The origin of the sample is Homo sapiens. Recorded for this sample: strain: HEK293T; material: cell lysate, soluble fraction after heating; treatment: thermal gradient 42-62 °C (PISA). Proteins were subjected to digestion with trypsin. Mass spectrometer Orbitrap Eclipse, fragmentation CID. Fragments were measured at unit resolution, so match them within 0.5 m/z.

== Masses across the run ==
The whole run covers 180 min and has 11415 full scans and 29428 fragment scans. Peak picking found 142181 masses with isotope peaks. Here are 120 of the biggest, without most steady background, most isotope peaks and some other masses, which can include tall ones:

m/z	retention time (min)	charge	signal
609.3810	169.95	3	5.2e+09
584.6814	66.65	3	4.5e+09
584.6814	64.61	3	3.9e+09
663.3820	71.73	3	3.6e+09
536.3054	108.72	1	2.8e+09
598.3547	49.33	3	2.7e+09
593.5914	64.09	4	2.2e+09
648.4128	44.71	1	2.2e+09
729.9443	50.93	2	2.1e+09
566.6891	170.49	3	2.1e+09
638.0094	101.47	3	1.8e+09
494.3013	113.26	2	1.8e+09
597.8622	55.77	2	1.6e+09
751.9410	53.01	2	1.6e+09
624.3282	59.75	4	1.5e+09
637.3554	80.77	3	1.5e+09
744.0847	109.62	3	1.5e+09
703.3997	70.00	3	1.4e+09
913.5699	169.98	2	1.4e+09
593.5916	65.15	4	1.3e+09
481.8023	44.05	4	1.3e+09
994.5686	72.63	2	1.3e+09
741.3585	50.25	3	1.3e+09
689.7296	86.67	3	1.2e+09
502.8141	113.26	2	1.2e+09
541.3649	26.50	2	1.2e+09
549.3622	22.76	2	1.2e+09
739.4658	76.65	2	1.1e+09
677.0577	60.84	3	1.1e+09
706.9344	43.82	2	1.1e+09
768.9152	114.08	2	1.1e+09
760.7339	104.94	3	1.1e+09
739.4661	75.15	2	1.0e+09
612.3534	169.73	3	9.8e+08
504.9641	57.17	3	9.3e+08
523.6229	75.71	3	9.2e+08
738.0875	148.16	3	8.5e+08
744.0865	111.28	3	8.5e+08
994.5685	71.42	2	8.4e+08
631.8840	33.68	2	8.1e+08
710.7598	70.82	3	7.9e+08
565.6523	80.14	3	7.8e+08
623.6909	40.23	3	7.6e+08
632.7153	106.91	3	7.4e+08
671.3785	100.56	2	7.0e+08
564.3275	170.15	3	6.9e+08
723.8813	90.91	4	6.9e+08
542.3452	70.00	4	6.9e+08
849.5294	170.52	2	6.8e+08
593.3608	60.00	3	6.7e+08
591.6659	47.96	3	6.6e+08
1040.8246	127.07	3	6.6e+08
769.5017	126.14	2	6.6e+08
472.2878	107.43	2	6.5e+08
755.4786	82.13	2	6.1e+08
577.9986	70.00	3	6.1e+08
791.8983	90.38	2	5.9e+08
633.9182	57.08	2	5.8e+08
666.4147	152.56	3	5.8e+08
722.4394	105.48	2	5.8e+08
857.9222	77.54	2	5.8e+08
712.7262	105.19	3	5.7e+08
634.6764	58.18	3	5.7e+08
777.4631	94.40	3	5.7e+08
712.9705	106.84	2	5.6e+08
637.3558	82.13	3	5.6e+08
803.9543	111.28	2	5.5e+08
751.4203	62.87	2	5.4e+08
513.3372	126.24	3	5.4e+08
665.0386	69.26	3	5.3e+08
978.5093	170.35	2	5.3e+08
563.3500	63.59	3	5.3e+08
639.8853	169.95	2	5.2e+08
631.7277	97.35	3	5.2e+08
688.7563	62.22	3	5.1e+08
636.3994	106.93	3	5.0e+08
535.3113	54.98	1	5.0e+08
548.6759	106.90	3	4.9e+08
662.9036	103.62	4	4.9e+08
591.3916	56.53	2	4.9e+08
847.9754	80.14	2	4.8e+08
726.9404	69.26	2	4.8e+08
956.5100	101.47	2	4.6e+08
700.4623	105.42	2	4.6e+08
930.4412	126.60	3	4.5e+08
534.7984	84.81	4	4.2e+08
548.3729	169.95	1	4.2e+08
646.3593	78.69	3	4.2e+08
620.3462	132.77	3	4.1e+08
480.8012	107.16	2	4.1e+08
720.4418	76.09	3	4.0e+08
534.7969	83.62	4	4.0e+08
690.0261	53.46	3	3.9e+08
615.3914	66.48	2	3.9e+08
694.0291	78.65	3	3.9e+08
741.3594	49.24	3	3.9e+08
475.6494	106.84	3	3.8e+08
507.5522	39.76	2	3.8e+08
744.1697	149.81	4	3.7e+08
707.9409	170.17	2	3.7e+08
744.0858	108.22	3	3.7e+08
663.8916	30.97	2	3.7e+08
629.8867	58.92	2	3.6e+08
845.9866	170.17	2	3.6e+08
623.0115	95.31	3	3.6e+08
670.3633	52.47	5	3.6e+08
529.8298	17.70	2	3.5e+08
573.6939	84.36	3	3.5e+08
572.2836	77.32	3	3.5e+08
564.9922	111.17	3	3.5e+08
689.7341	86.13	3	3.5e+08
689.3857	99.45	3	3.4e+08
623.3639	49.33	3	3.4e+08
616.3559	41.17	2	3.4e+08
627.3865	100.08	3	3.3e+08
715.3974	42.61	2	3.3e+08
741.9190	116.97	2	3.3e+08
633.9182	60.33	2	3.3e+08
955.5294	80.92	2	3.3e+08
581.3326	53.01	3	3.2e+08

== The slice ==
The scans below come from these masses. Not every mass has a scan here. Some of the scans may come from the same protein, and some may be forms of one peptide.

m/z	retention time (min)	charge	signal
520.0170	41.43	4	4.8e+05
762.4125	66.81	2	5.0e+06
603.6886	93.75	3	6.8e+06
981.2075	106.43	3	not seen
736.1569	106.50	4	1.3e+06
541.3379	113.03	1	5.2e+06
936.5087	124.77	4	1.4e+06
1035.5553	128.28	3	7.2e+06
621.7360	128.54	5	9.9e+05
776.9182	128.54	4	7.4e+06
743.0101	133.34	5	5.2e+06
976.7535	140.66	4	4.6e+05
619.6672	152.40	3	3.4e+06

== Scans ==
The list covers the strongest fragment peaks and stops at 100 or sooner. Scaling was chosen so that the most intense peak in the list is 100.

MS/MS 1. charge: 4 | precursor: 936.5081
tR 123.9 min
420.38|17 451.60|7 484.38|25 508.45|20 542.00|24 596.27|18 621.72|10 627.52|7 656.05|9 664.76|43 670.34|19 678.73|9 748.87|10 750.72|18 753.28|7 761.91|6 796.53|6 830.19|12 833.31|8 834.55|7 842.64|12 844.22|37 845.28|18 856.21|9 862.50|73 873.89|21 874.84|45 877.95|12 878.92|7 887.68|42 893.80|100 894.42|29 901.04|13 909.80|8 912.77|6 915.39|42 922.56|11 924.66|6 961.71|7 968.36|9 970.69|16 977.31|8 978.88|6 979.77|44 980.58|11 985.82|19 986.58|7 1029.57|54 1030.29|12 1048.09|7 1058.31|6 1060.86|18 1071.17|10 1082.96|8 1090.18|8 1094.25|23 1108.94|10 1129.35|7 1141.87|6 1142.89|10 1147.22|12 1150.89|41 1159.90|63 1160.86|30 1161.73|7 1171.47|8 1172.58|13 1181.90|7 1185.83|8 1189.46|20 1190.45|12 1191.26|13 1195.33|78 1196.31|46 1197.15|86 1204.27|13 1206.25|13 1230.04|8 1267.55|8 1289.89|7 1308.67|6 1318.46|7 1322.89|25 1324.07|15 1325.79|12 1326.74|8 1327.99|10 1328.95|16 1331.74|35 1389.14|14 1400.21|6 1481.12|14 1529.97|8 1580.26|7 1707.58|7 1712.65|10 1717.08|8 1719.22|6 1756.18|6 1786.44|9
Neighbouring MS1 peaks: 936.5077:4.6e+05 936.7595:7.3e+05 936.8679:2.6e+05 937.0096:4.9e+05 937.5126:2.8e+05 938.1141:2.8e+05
Annotated peaks:
y8: 862.50
y9 +V: 961.71
y11 +PT: 1159.90
y12²⁺ +K[TMTpro]: 796.53
y14²⁺ +PP: 893.80
y14³⁺: 596.27
y16²⁺ +PS: 985.82
y17²⁺ +S: 1029.57
y20²⁺ +EW[Dioxidation]E: 1267.55
y22²⁺ +DQ: 1389.14
y24³⁺ +K[TMTpro]D: 1108.94
b1 +[TMTpro]-D: 420.38
b3²⁺ +K[TMTpro]D: 484.38
b4²⁺ +D: 542.00
b6²⁺ +QE: 670.34
b8²⁺ +W[Dioxidation]E: 844.22
b9²⁺ +S: 887.68
b11²⁺ +PS: 979.77
b19³⁺: 1048.09
y11+i: 1160.86
Top candidate: [TMTpro]-DK[TMTpro]DDQEW[Dioxidation]ESPSPPK[TMTpro]PTVFISGVIAR (85%)

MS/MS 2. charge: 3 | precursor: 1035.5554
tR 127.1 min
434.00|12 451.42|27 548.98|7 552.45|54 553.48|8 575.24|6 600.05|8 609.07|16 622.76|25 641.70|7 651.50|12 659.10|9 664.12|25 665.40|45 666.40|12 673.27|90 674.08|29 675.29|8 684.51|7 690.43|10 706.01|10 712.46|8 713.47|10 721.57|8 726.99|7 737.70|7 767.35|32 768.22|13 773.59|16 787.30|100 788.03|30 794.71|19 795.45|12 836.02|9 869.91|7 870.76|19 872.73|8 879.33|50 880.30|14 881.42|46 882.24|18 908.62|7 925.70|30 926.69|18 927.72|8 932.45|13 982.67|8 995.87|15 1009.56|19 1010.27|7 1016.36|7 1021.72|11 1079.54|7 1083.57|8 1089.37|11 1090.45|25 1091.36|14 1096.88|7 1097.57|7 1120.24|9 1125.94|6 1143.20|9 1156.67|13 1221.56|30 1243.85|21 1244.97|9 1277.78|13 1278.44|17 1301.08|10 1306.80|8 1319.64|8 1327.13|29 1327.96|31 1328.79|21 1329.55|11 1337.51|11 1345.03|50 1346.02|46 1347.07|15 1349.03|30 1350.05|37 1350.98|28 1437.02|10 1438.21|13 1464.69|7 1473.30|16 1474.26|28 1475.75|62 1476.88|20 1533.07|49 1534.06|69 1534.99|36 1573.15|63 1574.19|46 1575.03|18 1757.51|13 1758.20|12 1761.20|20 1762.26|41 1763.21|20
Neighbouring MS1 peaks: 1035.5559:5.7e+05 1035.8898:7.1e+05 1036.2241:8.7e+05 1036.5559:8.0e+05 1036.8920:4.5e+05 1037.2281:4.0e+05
Annotated peaks:
y1 +K[TMTpro]: 451.42
y2 +T: 552.45
y3 +L: 665.40
y4 +E: 794.71
y5 +M: 925.70
y8 +PYY: 1349.03
y10 +PS: 1533.07
y10²⁺: 767.35
y12 +PM: 1761.20
y12²⁺: 881.42
y16²⁺: 1120.24
b1 +[TMTpro]-K[TMTpro]: 737.70
b2²⁺ +E: 434.00
b3 +E: 995.87
b4 +T: 1096.88
b4²⁺: 548.98
b5 +F: 1243.85
b5²⁺: 622.76
b6 +T: 1345.03
b6²⁺: 673.27
b7²⁺ +P: 721.57
b8 +M: 1573.15
b8²⁺: 787.30
b10²⁺ +PS: 879.33
b17²⁺: 1327.96
y5-NH3: 908.62
y2+i: 553.48
y3+i: 666.40
y5+i: 926.69
b5+i: 1244.97
b6+i: 1346.02
b8+i: 1574.19
Top candidate: [TMTpro]-K[TMTpro]EETFTPMPSPYYMELTK[TMTpro] (99%)

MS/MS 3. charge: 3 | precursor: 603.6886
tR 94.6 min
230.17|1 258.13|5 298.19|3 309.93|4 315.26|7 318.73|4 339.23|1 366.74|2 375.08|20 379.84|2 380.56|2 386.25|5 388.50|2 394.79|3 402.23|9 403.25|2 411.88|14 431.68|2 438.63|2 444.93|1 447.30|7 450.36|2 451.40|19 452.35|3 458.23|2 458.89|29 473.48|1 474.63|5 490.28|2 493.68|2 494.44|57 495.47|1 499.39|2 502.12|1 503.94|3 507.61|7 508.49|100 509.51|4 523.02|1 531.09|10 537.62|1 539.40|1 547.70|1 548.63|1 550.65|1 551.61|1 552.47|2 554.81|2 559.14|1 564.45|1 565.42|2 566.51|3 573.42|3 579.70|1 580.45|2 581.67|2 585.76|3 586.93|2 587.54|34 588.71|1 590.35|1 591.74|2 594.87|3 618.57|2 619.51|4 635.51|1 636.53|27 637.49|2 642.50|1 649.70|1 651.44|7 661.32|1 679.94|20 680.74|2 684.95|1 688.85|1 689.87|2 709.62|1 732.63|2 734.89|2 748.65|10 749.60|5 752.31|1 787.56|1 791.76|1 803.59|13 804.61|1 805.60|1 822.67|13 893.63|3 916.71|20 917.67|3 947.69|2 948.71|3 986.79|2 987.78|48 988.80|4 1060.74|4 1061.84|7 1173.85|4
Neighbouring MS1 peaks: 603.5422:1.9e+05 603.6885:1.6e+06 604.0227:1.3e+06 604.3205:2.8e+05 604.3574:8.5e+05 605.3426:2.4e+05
Annotated peaks:
y1 +K[TMTpro]: 451.40
y2 +G: 508.49
y3 +Q: 636.53
y4 +W: 822.67
y4²⁺: 411.88
y5 +A: 893.63
y5²⁺: 447.30
y6²⁺ +I: 503.94
b5: 803.59
b5²⁺: 402.23
b6 +I: 916.71
b6²⁺: 458.89
b7 +A: 987.78
b7²⁺: 494.44
b8 +W: 1173.85
b8²⁺: 587.54
y3-NH3: 619.51
y7-NH3: 1060.74
y7-NH3²⁺: 531.09
b10²⁺ or y10-H2O²⁺: 679.94
y1+i: 452.35
y2+i: 509.51
y3+i: 637.49
b6+i: 917.67
b7+i: 988.80
Top candidate: [TMTpro]-QLDAAIAWQGK[TMTpro] (99%)

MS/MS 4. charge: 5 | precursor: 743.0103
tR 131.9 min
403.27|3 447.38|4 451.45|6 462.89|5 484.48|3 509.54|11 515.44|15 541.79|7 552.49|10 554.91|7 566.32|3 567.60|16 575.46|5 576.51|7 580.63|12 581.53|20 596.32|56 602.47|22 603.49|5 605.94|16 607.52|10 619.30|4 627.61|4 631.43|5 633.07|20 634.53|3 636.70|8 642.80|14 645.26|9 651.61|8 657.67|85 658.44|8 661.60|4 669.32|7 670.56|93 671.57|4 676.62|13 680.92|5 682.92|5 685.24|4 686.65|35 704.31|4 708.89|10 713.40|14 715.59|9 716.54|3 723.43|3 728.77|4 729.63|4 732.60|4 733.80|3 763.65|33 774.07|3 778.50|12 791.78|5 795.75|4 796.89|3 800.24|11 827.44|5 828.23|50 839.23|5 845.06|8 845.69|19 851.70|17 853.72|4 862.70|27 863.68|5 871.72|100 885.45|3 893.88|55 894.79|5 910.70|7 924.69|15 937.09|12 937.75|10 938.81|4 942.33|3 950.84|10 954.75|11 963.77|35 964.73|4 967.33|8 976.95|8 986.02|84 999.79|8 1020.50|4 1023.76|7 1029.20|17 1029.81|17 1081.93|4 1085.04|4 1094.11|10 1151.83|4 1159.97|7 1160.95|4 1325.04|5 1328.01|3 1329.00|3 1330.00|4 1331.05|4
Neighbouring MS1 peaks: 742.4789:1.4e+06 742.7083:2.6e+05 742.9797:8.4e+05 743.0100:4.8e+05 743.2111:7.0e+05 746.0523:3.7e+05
Compared with scan 1, this peptide measures about 31.99 Da lighter. The peaks in common include that scan's b6²⁺, y8, y14²⁺, y14³⁺, y16²⁺ and y17²⁺. Moved by the same mass, divided by the ion's charge: scan 1's b8²⁺ to 828.23, b9²⁺ to 871.72, b11²⁺ to 963.77.
Annotated peaks:
y5: 515.44
y6 +S: 602.47
y7 +I: 715.59
y8 +F: 862.70
y11²⁺ +PTV: 580.63
y13²⁺ +PK[TMTpro]: 845.06
y14²⁺ +P: 893.88
y14³⁺: 596.32
y15²⁺ +S: 937.09
y16²⁺ +P: 986.02
y16³⁺: 657.67
y17²⁺ +S: 1029.20
y17³⁺: 686.65
y18²⁺ +E: 1094.11
b5²⁺: 605.94
b6²⁺ +E: 670.56
b7²⁺ +W: 763.65
b8²⁺ +E: 828.23
b9²⁺ +S: 871.72
b11²⁺ +PS: 963.77
b14³⁺ +PPK[TMTpro]: 851.70
y6+i: 603.49
y7+i: 716.54
y8+i: 863.68
Top candidate: [TMTpro]-DK[TMTpro]DDQEWESPSPPK[TMTpro]PTVFISGVIAR (99%)

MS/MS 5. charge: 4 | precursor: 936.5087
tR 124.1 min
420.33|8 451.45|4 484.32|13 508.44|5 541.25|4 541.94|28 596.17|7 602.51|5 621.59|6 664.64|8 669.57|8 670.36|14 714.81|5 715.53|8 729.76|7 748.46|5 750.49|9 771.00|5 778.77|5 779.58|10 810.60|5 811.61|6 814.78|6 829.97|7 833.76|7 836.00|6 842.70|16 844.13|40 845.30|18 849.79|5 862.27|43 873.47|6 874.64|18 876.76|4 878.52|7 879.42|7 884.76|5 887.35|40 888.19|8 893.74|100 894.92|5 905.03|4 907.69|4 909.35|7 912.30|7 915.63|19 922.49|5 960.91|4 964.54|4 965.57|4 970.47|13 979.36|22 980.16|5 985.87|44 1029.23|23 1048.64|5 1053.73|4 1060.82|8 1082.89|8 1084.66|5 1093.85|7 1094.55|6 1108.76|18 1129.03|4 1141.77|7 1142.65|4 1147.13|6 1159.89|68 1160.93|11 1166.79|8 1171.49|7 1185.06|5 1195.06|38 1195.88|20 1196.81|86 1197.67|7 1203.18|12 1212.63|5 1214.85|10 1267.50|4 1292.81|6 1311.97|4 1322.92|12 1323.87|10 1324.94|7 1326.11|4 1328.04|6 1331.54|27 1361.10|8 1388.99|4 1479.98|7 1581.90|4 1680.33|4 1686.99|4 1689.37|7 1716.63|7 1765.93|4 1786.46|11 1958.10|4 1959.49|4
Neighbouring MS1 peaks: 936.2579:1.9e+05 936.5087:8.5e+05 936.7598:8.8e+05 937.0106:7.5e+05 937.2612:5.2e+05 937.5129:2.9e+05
The same precursor as scan 1 and at about the same time. Shared peaks include that scan's b9²⁺, y11, y14²⁺, y16²⁺, y17²⁺, y20²⁺, y22²⁺ and y24³⁺.
Annotated peaks:
y6: 602.51
y7 +I: 715.53
y11: 1159.89
y13 +PK[TMTpro]: 1689.37
y14 +P: 1786.46
y14²⁺: 893.74
y16²⁺ +PS: 985.87
y17²⁺ +S: 1029.23
y18²⁺ +E: 1093.85
y20²⁺ +EW[Dioxidation]: 1267.50
y21²⁺ +Q: 1331.54
y22²⁺ +D: 1388.99
y24³⁺ +K[TMTpro]D: 1108.76
b1 +[TMTpro]-D: 420.33
b3²⁺ +K[TMTpro]D: 484.32
b4 +D: 1082.89
b4²⁺: 541.94
b6²⁺ +QE: 670.36
b7²⁺ +W[Dioxidation]: 779.58
b8 +E: 1686.99
b8²⁺: 844.13
b9²⁺ +S: 887.35
b11 +PS: 1958.10
b14²⁺ +PPK[TMTpro]: 1292.81
b14³⁺: 862.27
b23³⁺: 1166.79
y11-H2O: 1141.77
y11-H2O+i: 1142.65
y11+i: 1160.93
Top candidate: [TMTpro]-DK[TMTpro]DDQEW[Dioxidation]ESPSPPK[TMTpro]PTVFISGVIAR (90%)

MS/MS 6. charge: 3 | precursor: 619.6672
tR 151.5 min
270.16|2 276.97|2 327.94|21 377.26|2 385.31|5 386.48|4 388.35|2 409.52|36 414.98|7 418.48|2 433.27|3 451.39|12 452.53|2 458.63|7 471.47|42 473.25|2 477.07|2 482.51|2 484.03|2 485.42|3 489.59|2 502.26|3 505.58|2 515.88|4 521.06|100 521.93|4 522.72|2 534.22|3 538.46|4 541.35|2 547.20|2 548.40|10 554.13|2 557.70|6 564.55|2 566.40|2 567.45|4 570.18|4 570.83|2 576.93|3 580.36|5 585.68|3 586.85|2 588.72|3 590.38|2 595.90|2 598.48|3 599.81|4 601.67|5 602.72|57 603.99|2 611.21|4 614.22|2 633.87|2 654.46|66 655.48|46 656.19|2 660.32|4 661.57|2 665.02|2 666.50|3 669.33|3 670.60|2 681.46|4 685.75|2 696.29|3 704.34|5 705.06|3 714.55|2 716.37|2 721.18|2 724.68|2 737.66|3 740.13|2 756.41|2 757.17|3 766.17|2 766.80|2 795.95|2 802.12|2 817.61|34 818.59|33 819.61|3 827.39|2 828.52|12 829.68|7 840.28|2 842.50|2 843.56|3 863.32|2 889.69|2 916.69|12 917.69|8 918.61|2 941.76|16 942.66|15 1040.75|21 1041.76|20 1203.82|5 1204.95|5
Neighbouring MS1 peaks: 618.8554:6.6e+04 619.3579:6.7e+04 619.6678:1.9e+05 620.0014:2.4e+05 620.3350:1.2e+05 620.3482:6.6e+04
Annotated peaks:
y3 +PLR: 385.31
y6 +PGD: 654.46
y6²⁺: 327.94
y7 +Y: 817.61
y7²⁺: 409.52
y8 +V: 916.69
b4: 681.46
b5 +F: 828.52
b6 +L: 941.76
b6²⁺: 471.47
b7 +V: 1040.75
b7²⁺: 521.06
b8 +Y: 1203.82
b8²⁺: 602.72
b3-H2O: 548.40
a3: 538.46
b5+i: 829.68
y8+i: 917.69
b8+i: 1204.95
Top candidate: [TMTpro]-FGGDFLVYPGDPLR (99%)

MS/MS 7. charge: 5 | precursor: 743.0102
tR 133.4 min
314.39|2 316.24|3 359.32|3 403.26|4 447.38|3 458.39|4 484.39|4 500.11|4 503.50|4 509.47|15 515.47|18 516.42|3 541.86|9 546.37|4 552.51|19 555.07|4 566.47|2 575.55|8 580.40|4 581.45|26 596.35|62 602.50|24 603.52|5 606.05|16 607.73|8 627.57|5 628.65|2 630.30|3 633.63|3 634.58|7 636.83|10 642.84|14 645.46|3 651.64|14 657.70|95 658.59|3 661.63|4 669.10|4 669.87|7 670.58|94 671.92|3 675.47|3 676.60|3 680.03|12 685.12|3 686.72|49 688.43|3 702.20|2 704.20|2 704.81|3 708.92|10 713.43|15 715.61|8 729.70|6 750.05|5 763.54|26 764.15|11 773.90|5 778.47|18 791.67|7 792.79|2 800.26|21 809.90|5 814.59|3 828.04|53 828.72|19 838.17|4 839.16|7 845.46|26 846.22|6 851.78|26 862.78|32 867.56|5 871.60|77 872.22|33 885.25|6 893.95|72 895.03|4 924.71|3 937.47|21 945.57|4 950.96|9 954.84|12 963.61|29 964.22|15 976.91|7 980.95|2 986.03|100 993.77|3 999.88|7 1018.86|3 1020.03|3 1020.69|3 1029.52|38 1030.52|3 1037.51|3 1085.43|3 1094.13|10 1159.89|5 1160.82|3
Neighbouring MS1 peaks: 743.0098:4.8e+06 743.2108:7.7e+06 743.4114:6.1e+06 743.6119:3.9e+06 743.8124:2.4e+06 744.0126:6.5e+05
The same precursor as scan 4, but 2 min later. Shared peaks include that scan's y14²⁺, y14³⁺, y15²⁺, y16²⁺, y16³⁺, y17²⁺, y17³⁺ and y18²⁺.
Annotated peaks:
y3 +IAR: 359.32
y4 +V: 458.39
y5 +G: 515.47
y6 +S: 602.50
y7 +I: 715.61
y8 +F: 862.78
y11 +PTV: 1159.89
y14²⁺ +PPK[TMTpro]: 893.95
y14³⁺: 596.35
y15²⁺ +S: 937.47
y16²⁺ +P: 986.03
y16³⁺: 657.70
y17²⁺ +S: 1029.52
y17³⁺: 686.72
y18²⁺ +E: 1094.13
b4²⁺: 541.86
b5²⁺ +Q: 606.05
b6²⁺ +E: 670.58
b7²⁺ +W: 763.54
b8²⁺ +E: 828.04
b9²⁺ +S: 871.60
b11²⁺ +PS: 963.61
b14³⁺ +PPK[TMTpro]: 851.78
b17³⁺ +PTV: 950.96
y13²⁺ or y8-NH3: 845.46
y5+i: 516.42
y6+i: 603.52
y11+i: 1160.82
Top candidate: [TMTpro]-DK[TMTpro]DDQEWESPSPPK[TMTpro]PTVFISGVIAR (99%)

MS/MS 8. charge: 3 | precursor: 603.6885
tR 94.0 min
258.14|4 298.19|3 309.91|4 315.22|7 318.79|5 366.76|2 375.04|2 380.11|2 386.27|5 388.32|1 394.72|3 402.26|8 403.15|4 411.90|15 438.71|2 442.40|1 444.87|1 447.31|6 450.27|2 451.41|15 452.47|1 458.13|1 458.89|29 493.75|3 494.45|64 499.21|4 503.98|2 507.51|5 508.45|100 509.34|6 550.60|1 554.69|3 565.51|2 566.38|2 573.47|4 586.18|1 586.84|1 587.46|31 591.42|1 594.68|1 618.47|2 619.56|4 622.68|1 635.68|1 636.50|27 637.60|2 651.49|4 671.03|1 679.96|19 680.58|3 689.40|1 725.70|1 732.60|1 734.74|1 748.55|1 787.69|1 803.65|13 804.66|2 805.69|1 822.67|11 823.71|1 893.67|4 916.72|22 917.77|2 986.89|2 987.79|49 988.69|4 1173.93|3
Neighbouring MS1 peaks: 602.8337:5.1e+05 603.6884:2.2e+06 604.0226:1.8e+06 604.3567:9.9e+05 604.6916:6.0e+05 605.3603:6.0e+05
Same precursor as scan 3. Recurring here: that scan's b8²⁺, y1, y2, y3, y4, y4²⁺, y5 and y6²⁺.
Annotated peaks:
y1 +K[TMTpro]: 451.41
y2 +G: 508.45
y3 +Q: 636.50
y4 +W: 822.67
y4²⁺: 411.90
y5 +A: 893.67
y6²⁺ +I: 503.98
b5: 803.65
b6 +I: 916.72
b6²⁺: 458.89
b7 +A: 987.79
b7²⁺: 494.45
b8 +W: 1173.93
b8²⁺: 587.46
b9²⁺ +Q: 651.49
y3-NH3: 619.56
b10²⁺ or y10-H2O²⁺: 679.96
y1+i: 452.47
y2+i: 509.34
y3+i: 637.60
y4+i: 823.71
b6+i: 917.77
b7+i: 988.69
Top candidate: [TMTpro]-QLDAAIAWQGK[TMTpro] (99%)

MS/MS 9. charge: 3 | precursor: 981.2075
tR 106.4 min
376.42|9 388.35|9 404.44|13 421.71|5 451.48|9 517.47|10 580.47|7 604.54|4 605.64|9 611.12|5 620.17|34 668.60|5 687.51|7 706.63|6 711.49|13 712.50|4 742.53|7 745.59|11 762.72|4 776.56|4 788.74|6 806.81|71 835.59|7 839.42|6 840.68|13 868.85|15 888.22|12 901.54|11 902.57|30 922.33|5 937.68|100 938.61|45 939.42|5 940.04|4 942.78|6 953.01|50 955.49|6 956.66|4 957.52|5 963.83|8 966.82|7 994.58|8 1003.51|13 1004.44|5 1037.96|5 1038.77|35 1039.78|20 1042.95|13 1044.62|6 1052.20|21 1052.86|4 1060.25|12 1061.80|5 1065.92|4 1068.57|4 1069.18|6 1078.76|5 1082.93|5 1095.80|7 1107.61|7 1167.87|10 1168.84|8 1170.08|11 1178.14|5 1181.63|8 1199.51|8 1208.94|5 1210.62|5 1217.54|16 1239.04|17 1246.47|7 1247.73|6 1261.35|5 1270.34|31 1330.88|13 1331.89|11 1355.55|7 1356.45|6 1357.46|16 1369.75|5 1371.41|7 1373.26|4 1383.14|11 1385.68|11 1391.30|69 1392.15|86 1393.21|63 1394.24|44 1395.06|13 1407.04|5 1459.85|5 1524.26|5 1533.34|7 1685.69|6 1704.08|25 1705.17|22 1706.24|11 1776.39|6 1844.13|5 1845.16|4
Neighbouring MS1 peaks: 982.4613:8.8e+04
Annotated peaks:
y1 +K[TMTpro]: 451.48
y2 +E: 580.47
y3 +M: 711.49
y4 +E: 840.68
y5 +P: 937.68
y6 +T: 1038.77
y7 +E: 1167.87
y8 +Y: 1330.88
y9 +E: 1459.85
y11 +PF: 1704.08
y14²⁺ +TTK[TMTpro]: 1170.08
b1 +[TMTpro]-V: 404.44
b2 +L: 517.47
b3 +S: 604.54
b6 +TTK[TMTpro]: 1239.04
b6²⁺: 620.17
b7²⁺ +P: 668.60
b9²⁺ +FE: 806.81
b10²⁺ +Y: 888.22
b11²⁺ +E: 953.01
b12²⁺ +T: 1003.51
b16²⁺: 1246.47
b5-H2O: 788.74
b13-H2O²⁺: 1042.95
a1: 376.42
y3+i: 712.50
y5+i: 938.61
y6+i: 1039.78
y7+i: 1168.84
y8+i: 1331.89
y11+i: 1705.17
Top candidate: [TMTpro]-VLSTTK[TMTpro]PFEYETPEMEK[TMTpro] (99%)

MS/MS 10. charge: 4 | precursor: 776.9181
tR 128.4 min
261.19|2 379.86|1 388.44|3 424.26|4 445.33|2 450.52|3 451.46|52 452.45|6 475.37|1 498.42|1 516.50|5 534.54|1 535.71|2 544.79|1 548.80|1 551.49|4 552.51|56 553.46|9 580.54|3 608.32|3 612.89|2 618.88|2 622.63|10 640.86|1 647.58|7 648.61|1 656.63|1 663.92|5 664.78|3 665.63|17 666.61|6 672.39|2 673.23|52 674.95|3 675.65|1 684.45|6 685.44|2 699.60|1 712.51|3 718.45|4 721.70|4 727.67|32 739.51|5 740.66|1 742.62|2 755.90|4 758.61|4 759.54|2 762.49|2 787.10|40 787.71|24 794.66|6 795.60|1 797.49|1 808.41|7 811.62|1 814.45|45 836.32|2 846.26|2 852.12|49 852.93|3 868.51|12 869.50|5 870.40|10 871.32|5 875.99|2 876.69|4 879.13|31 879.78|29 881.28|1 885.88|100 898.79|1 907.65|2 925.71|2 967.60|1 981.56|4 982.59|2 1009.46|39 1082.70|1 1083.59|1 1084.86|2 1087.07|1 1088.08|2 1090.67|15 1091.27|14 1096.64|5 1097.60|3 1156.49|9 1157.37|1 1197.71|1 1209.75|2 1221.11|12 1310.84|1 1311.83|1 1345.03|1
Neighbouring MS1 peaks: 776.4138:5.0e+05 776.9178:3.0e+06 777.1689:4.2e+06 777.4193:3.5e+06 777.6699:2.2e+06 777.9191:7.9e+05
Same neutral mass as scan 2, at another charge. Recurring here: scan 2's b6²⁺, b7²⁺, b8²⁺, b10²⁺, y1, y2, y3 and y4.
Annotated peaks:
y1 +K[TMTpro]: 451.46
y2 +T: 552.51
y3 +L: 665.63
y4 +E: 794.66
y8²⁺: 674.95
y9²⁺ +S: 718.45
b4: 1096.64
b5²⁺ +F: 622.63
b6²⁺ +T: 673.23
b7²⁺ +P: 721.70
b8²⁺ +M: 787.10
b10²⁺ +PS: 879.13
b12²⁺ +PY: 1009.46
b13²⁺ +Y: 1090.67
b14²⁺ +M: 1156.49
b15²⁺ +E: 1221.11
y3-H2O: 647.58
y5-H2O: 907.65
b10-H2O²⁺: 870.40
y1+i: 452.45
y2+i: 553.46
y3-H2O+i: 648.61
y3+i: 666.61
y4+i: 795.60
b4+i: 1097.60
Top candidate: [TMTpro]-K[TMTpro]EETFTPMPSPYYMELTK[TMTpro] (99%)

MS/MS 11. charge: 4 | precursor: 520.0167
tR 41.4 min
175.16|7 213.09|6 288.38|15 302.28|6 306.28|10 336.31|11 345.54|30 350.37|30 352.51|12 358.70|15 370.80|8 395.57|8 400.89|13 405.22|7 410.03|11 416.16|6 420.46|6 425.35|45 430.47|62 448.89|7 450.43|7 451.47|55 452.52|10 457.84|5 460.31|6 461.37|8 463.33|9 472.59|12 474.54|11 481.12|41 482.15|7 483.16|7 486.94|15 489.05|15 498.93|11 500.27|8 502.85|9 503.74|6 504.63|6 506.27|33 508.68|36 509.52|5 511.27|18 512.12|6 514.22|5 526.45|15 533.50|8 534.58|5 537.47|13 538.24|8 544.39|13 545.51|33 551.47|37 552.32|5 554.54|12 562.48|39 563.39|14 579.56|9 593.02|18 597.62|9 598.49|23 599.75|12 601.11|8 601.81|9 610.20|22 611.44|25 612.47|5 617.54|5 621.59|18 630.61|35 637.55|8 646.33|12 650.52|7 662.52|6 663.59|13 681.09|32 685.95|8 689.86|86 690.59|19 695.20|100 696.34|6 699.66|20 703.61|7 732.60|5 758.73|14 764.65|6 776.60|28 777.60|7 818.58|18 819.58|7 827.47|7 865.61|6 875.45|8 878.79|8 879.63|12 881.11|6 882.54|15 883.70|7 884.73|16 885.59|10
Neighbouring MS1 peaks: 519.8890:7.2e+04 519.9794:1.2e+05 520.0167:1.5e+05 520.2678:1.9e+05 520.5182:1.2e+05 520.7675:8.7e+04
Annotated peaks:
y1 +R: 175.16
y2 +I: 288.38
y3 +H: 425.35
y4 +T: 526.45
y5²⁺ +Y: 345.54
y6 +E: 818.58
y6²⁺: 410.03
y8²⁺ +TG: 489.05
y10²⁺ +LE: 610.20
y11²⁺ +C[Carbamidomethyl]: 689.86
y12²⁺ +H: 758.73
y12³⁺: 506.27
b2 +[TMTpro]-AS: 463.33
b3 +V: 562.48
b4²⁺ +H: 350.37
b5²⁺ +C[Carbamidomethyl]: 430.47
b6²⁺ +L: 486.94
b7²⁺ +E: 551.47
b9²⁺ +TG: 630.61
b10²⁺ +E: 695.20
b11²⁺ +Y: 776.60
b9-H2O²⁺: 621.59
b3-H2O or y9-H2O²⁺: 544.39
b3+i: 563.39
y6+i: 819.58
Top candidate: [TMTpro]-ASVHC[Carbamidomethyl]LETGEYTHIR (99%)

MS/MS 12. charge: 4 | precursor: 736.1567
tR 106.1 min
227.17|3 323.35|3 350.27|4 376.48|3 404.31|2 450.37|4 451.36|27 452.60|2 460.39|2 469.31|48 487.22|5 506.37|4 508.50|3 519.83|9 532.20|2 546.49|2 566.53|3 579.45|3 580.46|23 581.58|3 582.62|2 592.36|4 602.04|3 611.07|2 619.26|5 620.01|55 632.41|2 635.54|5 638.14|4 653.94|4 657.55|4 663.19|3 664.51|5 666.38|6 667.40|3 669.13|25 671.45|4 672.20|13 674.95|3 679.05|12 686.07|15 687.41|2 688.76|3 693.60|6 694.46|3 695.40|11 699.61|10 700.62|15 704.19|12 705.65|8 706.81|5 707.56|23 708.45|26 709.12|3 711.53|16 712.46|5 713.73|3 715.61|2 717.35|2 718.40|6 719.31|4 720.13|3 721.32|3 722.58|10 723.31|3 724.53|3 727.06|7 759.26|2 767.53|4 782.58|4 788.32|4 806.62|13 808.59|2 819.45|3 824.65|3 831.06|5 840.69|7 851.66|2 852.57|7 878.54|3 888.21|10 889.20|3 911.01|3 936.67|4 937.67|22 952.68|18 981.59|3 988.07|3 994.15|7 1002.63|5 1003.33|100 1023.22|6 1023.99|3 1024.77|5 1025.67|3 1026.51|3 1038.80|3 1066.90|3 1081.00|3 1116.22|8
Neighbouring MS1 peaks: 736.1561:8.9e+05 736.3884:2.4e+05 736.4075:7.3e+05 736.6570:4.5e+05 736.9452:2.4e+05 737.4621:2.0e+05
The same neutral mass as scan 9, at another charge and at about the same time. Recurring here: scan 9's b6²⁺, b10²⁺, b11²⁺, b12²⁺, y1, y2, y3 and y5.
Annotated peaks:
y1 +K[TMTpro]: 451.36
y2 +E: 580.46
y3 +M: 711.53
y5 +PE: 937.67
y5²⁺: 469.31
y6²⁺ +T: 519.83
b1 +[TMTpro]-V: 404.31
b4 +LST: 705.65
b6²⁺ +TK[TMTpro]: 620.01
b10²⁺: 888.21
b11²⁺ +E: 952.68
b12²⁺ +T: 1003.33
b14²⁺ +PE: 1116.22
b5 or b9²⁺: 806.62
y2+i: 581.58
y3+i: 712.46
Top candidate: [TMTpro]-VLSTTK[TMTpro]PFEYETPEMEK[TMTpro] (99%)

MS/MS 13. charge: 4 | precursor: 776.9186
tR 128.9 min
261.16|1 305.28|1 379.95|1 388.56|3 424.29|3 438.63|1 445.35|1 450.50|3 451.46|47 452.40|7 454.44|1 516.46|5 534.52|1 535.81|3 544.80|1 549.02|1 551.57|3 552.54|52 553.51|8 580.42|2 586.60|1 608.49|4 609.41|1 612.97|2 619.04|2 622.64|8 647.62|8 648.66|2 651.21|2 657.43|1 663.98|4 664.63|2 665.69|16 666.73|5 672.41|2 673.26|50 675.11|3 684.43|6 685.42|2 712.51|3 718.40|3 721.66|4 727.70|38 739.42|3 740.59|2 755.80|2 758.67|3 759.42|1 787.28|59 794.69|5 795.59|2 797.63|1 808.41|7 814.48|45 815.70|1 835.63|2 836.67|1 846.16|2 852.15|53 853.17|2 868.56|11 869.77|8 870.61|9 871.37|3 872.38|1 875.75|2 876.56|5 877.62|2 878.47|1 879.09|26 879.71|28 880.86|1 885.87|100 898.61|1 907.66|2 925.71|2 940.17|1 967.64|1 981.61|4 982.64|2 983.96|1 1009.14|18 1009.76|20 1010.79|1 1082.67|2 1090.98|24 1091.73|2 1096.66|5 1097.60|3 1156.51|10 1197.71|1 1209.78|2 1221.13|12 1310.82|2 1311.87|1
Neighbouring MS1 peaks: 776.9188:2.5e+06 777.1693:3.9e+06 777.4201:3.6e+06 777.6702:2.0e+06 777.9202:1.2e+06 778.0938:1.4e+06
The same neutral mass as scan 2, in a different charge state, but 2 min later. The peaks in common include that scan's b7²⁺, b8²⁺, b10²⁺, y1, y2, y3, y4 and y5.
Annotated peaks:
y1 +K[TMTpro]: 451.46
y2 +T: 552.54
y3 +L: 665.69
y4 +E: 794.69
y5 +M: 925.71
y8²⁺ +PYY: 675.11
b4: 1096.66
b5²⁺ +F: 622.64
b6²⁺ +T: 673.26
b7²⁺ +P: 721.66
b8²⁺ +M: 787.28
b9²⁺ +P: 835.63
b10²⁺ +S: 879.09
b12²⁺ +PY: 1009.14
b13²⁺ +Y: 1090.98
b14²⁺ +M: 1156.51
y3-H2O: 647.62
y5-H2O: 907.66
y1+i: 452.40
y2+i: 553.51
y3-H2O+i: 648.66
y3+i: 666.73
y4+i: 795.59
b4+i: 1097.60
Top candidate: [TMTpro]-K[TMTpro]EETFTPMPSPYYMELTK[TMTpro] (99%)

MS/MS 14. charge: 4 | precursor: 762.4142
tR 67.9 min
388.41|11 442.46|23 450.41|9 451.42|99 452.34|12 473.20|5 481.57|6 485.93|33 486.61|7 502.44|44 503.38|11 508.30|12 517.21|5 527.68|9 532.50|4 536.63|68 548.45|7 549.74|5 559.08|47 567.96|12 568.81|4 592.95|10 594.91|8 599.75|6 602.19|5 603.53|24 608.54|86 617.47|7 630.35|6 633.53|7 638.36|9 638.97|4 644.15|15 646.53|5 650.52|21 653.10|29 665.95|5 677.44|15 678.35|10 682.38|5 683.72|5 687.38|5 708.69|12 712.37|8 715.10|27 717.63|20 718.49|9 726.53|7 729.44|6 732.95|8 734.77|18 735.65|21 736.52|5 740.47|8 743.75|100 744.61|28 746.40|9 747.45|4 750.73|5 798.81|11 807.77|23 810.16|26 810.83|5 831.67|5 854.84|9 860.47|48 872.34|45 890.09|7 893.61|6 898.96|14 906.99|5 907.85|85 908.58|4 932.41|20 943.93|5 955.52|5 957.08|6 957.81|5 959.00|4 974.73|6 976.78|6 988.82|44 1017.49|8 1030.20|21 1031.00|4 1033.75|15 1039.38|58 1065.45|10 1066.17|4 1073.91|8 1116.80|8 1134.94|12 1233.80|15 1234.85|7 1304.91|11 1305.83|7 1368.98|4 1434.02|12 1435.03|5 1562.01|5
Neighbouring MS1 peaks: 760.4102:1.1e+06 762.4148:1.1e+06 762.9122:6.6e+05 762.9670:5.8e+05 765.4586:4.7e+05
Annotated peaks:
y1 +K[TMTpro]: 451.42
y2²⁺ +K[TMTpro]: 442.46
y3²⁺ +S: 485.93
y4²⁺ +T: 536.63
y5²⁺ +I: 592.95
y6²⁺ +D: 650.52
y7²⁺ +E: 715.10
y8²⁺ +G: 743.75
y9²⁺ +Q: 807.77
y10²⁺ +E: 872.34
y11²⁺ +A: 907.85
y12²⁺ +V: 957.08
b2 +[TMTpro]-NE: 548.45
b3 +E: 677.44
b8²⁺: 567.96
b9 +V: 1233.80
b10²⁺ +A: 653.10
b11²⁺ +E: 717.63
b13²⁺ +QG: 810.16
b15²⁺ +ED: 932.41
b16²⁺ +I: 988.82
b17²⁺ +T: 1039.38
b4-H2O: 746.40
b17-H2O²⁺: 1030.20
y1+i: 452.34
b4-H2O+i: 747.45
b9+i: 1234.85
Top candidate: [TMTpro]-NEESPTATVAEQGEDITSK[TMTpro]K[TMTpro] (99%)

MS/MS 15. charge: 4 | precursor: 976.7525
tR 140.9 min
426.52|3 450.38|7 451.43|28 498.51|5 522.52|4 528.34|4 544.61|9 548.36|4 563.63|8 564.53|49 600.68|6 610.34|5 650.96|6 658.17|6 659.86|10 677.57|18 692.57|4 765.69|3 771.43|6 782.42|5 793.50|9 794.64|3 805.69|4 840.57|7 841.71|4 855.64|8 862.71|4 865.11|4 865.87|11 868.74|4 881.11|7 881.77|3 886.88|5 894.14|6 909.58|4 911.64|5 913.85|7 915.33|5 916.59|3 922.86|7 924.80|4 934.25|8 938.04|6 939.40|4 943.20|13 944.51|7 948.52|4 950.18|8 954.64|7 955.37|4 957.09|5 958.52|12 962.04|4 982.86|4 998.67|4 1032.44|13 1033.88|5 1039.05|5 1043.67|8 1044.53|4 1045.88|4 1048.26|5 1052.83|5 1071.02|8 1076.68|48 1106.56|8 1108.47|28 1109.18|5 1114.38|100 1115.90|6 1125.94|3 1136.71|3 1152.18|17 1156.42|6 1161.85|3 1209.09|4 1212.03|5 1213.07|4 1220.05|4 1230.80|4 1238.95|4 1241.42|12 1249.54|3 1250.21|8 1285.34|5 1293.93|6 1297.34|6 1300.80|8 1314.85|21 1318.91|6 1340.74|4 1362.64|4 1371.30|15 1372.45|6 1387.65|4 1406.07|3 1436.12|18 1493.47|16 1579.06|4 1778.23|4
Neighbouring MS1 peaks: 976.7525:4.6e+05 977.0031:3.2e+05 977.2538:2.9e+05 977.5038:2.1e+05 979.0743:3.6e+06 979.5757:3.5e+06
Annotated peaks:
y1 +K[TMTpro]: 451.43
y2 +L: 564.53
y3 +L: 677.57
y4 +Q: 805.69
y20²⁺: 1293.93
b2 +[TMTpro]-QD: 548.36
b4 +GS: 692.57
b8: 1106.56
b10 +LV: 1318.91
b18²⁺: 1032.44
b22²⁺: 1314.85
b23²⁺ +I: 1371.30
b24²⁺ +E: 1436.12
b25²⁺ +D: 1493.47
b5-H2O: 771.43
b10-H2O: 1300.80
b21-H2O²⁺ or y19-H2O²⁺: 1241.42
b21²⁺ or y19²⁺: 1250.21
Top candidate: [TMTpro]-QDGSPSTELVSGGSDNQVIHWEIEDNQLLK[TMTpro] (99%)

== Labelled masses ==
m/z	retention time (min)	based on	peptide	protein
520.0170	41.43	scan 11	[TMTpro]-ASVHC[Carbamidomethyl]LETGEYTHIR	THOC2
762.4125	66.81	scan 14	[TMTpro]-NEESPTATVAEQGEDITSK[TMTpro]K[TMTpro]	FKBP5
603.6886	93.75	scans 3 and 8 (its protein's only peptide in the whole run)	[TMTpro]-QLDAAIAWQGK[TMTpro]	MSTO1 (rests on one peptide)
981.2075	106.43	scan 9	[TMTpro]-VLSTTK[TMTpro]PFEYETPEMEK[TMTpro]	IFI16
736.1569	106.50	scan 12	[TMTpro]-VLSTTK[TMTpro]PFEYETPEMEK[TMTpro]	IFI16
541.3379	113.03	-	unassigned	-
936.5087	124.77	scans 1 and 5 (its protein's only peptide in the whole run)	[TMTpro]-DK[TMTpro]DDQEW[Dioxidation]ESPSPPK[TMTpro]PTVFISGVIAR	DAP (rests on one peptide)
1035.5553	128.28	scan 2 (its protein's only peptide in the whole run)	[TMTpro]-K[TMTpro]EETFTPMPSPYYMELTK[TMTpro]	GINS2 (rests on one peptide)
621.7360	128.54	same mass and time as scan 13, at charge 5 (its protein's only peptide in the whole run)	[TMTpro]-K[TMTpro]EETFTPMPSPYYMELTK[TMTpro]	GINS2 (rests on one peptide)
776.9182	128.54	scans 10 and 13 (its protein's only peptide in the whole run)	[TMTpro]-K[TMTpro]EETFTPMPSPYYMELTK[TMTpro]	GINS2 (rests on one peptide)
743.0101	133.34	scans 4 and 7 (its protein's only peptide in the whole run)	[TMTpro]-DK[TMTpro]DDQEWESPSPPK[TMTpro]PTVFISGVIAR	DAP (rests on one peptide)
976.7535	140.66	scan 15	[TMTpro]-QDGSPSTELVSGGSDNQVIHWEIEDNQLLK[TMTpro]	ELP2
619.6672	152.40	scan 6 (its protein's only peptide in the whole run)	[TMTpro]-FGGDFLVYPGDPLR	TSEN34 (rests on one peptide)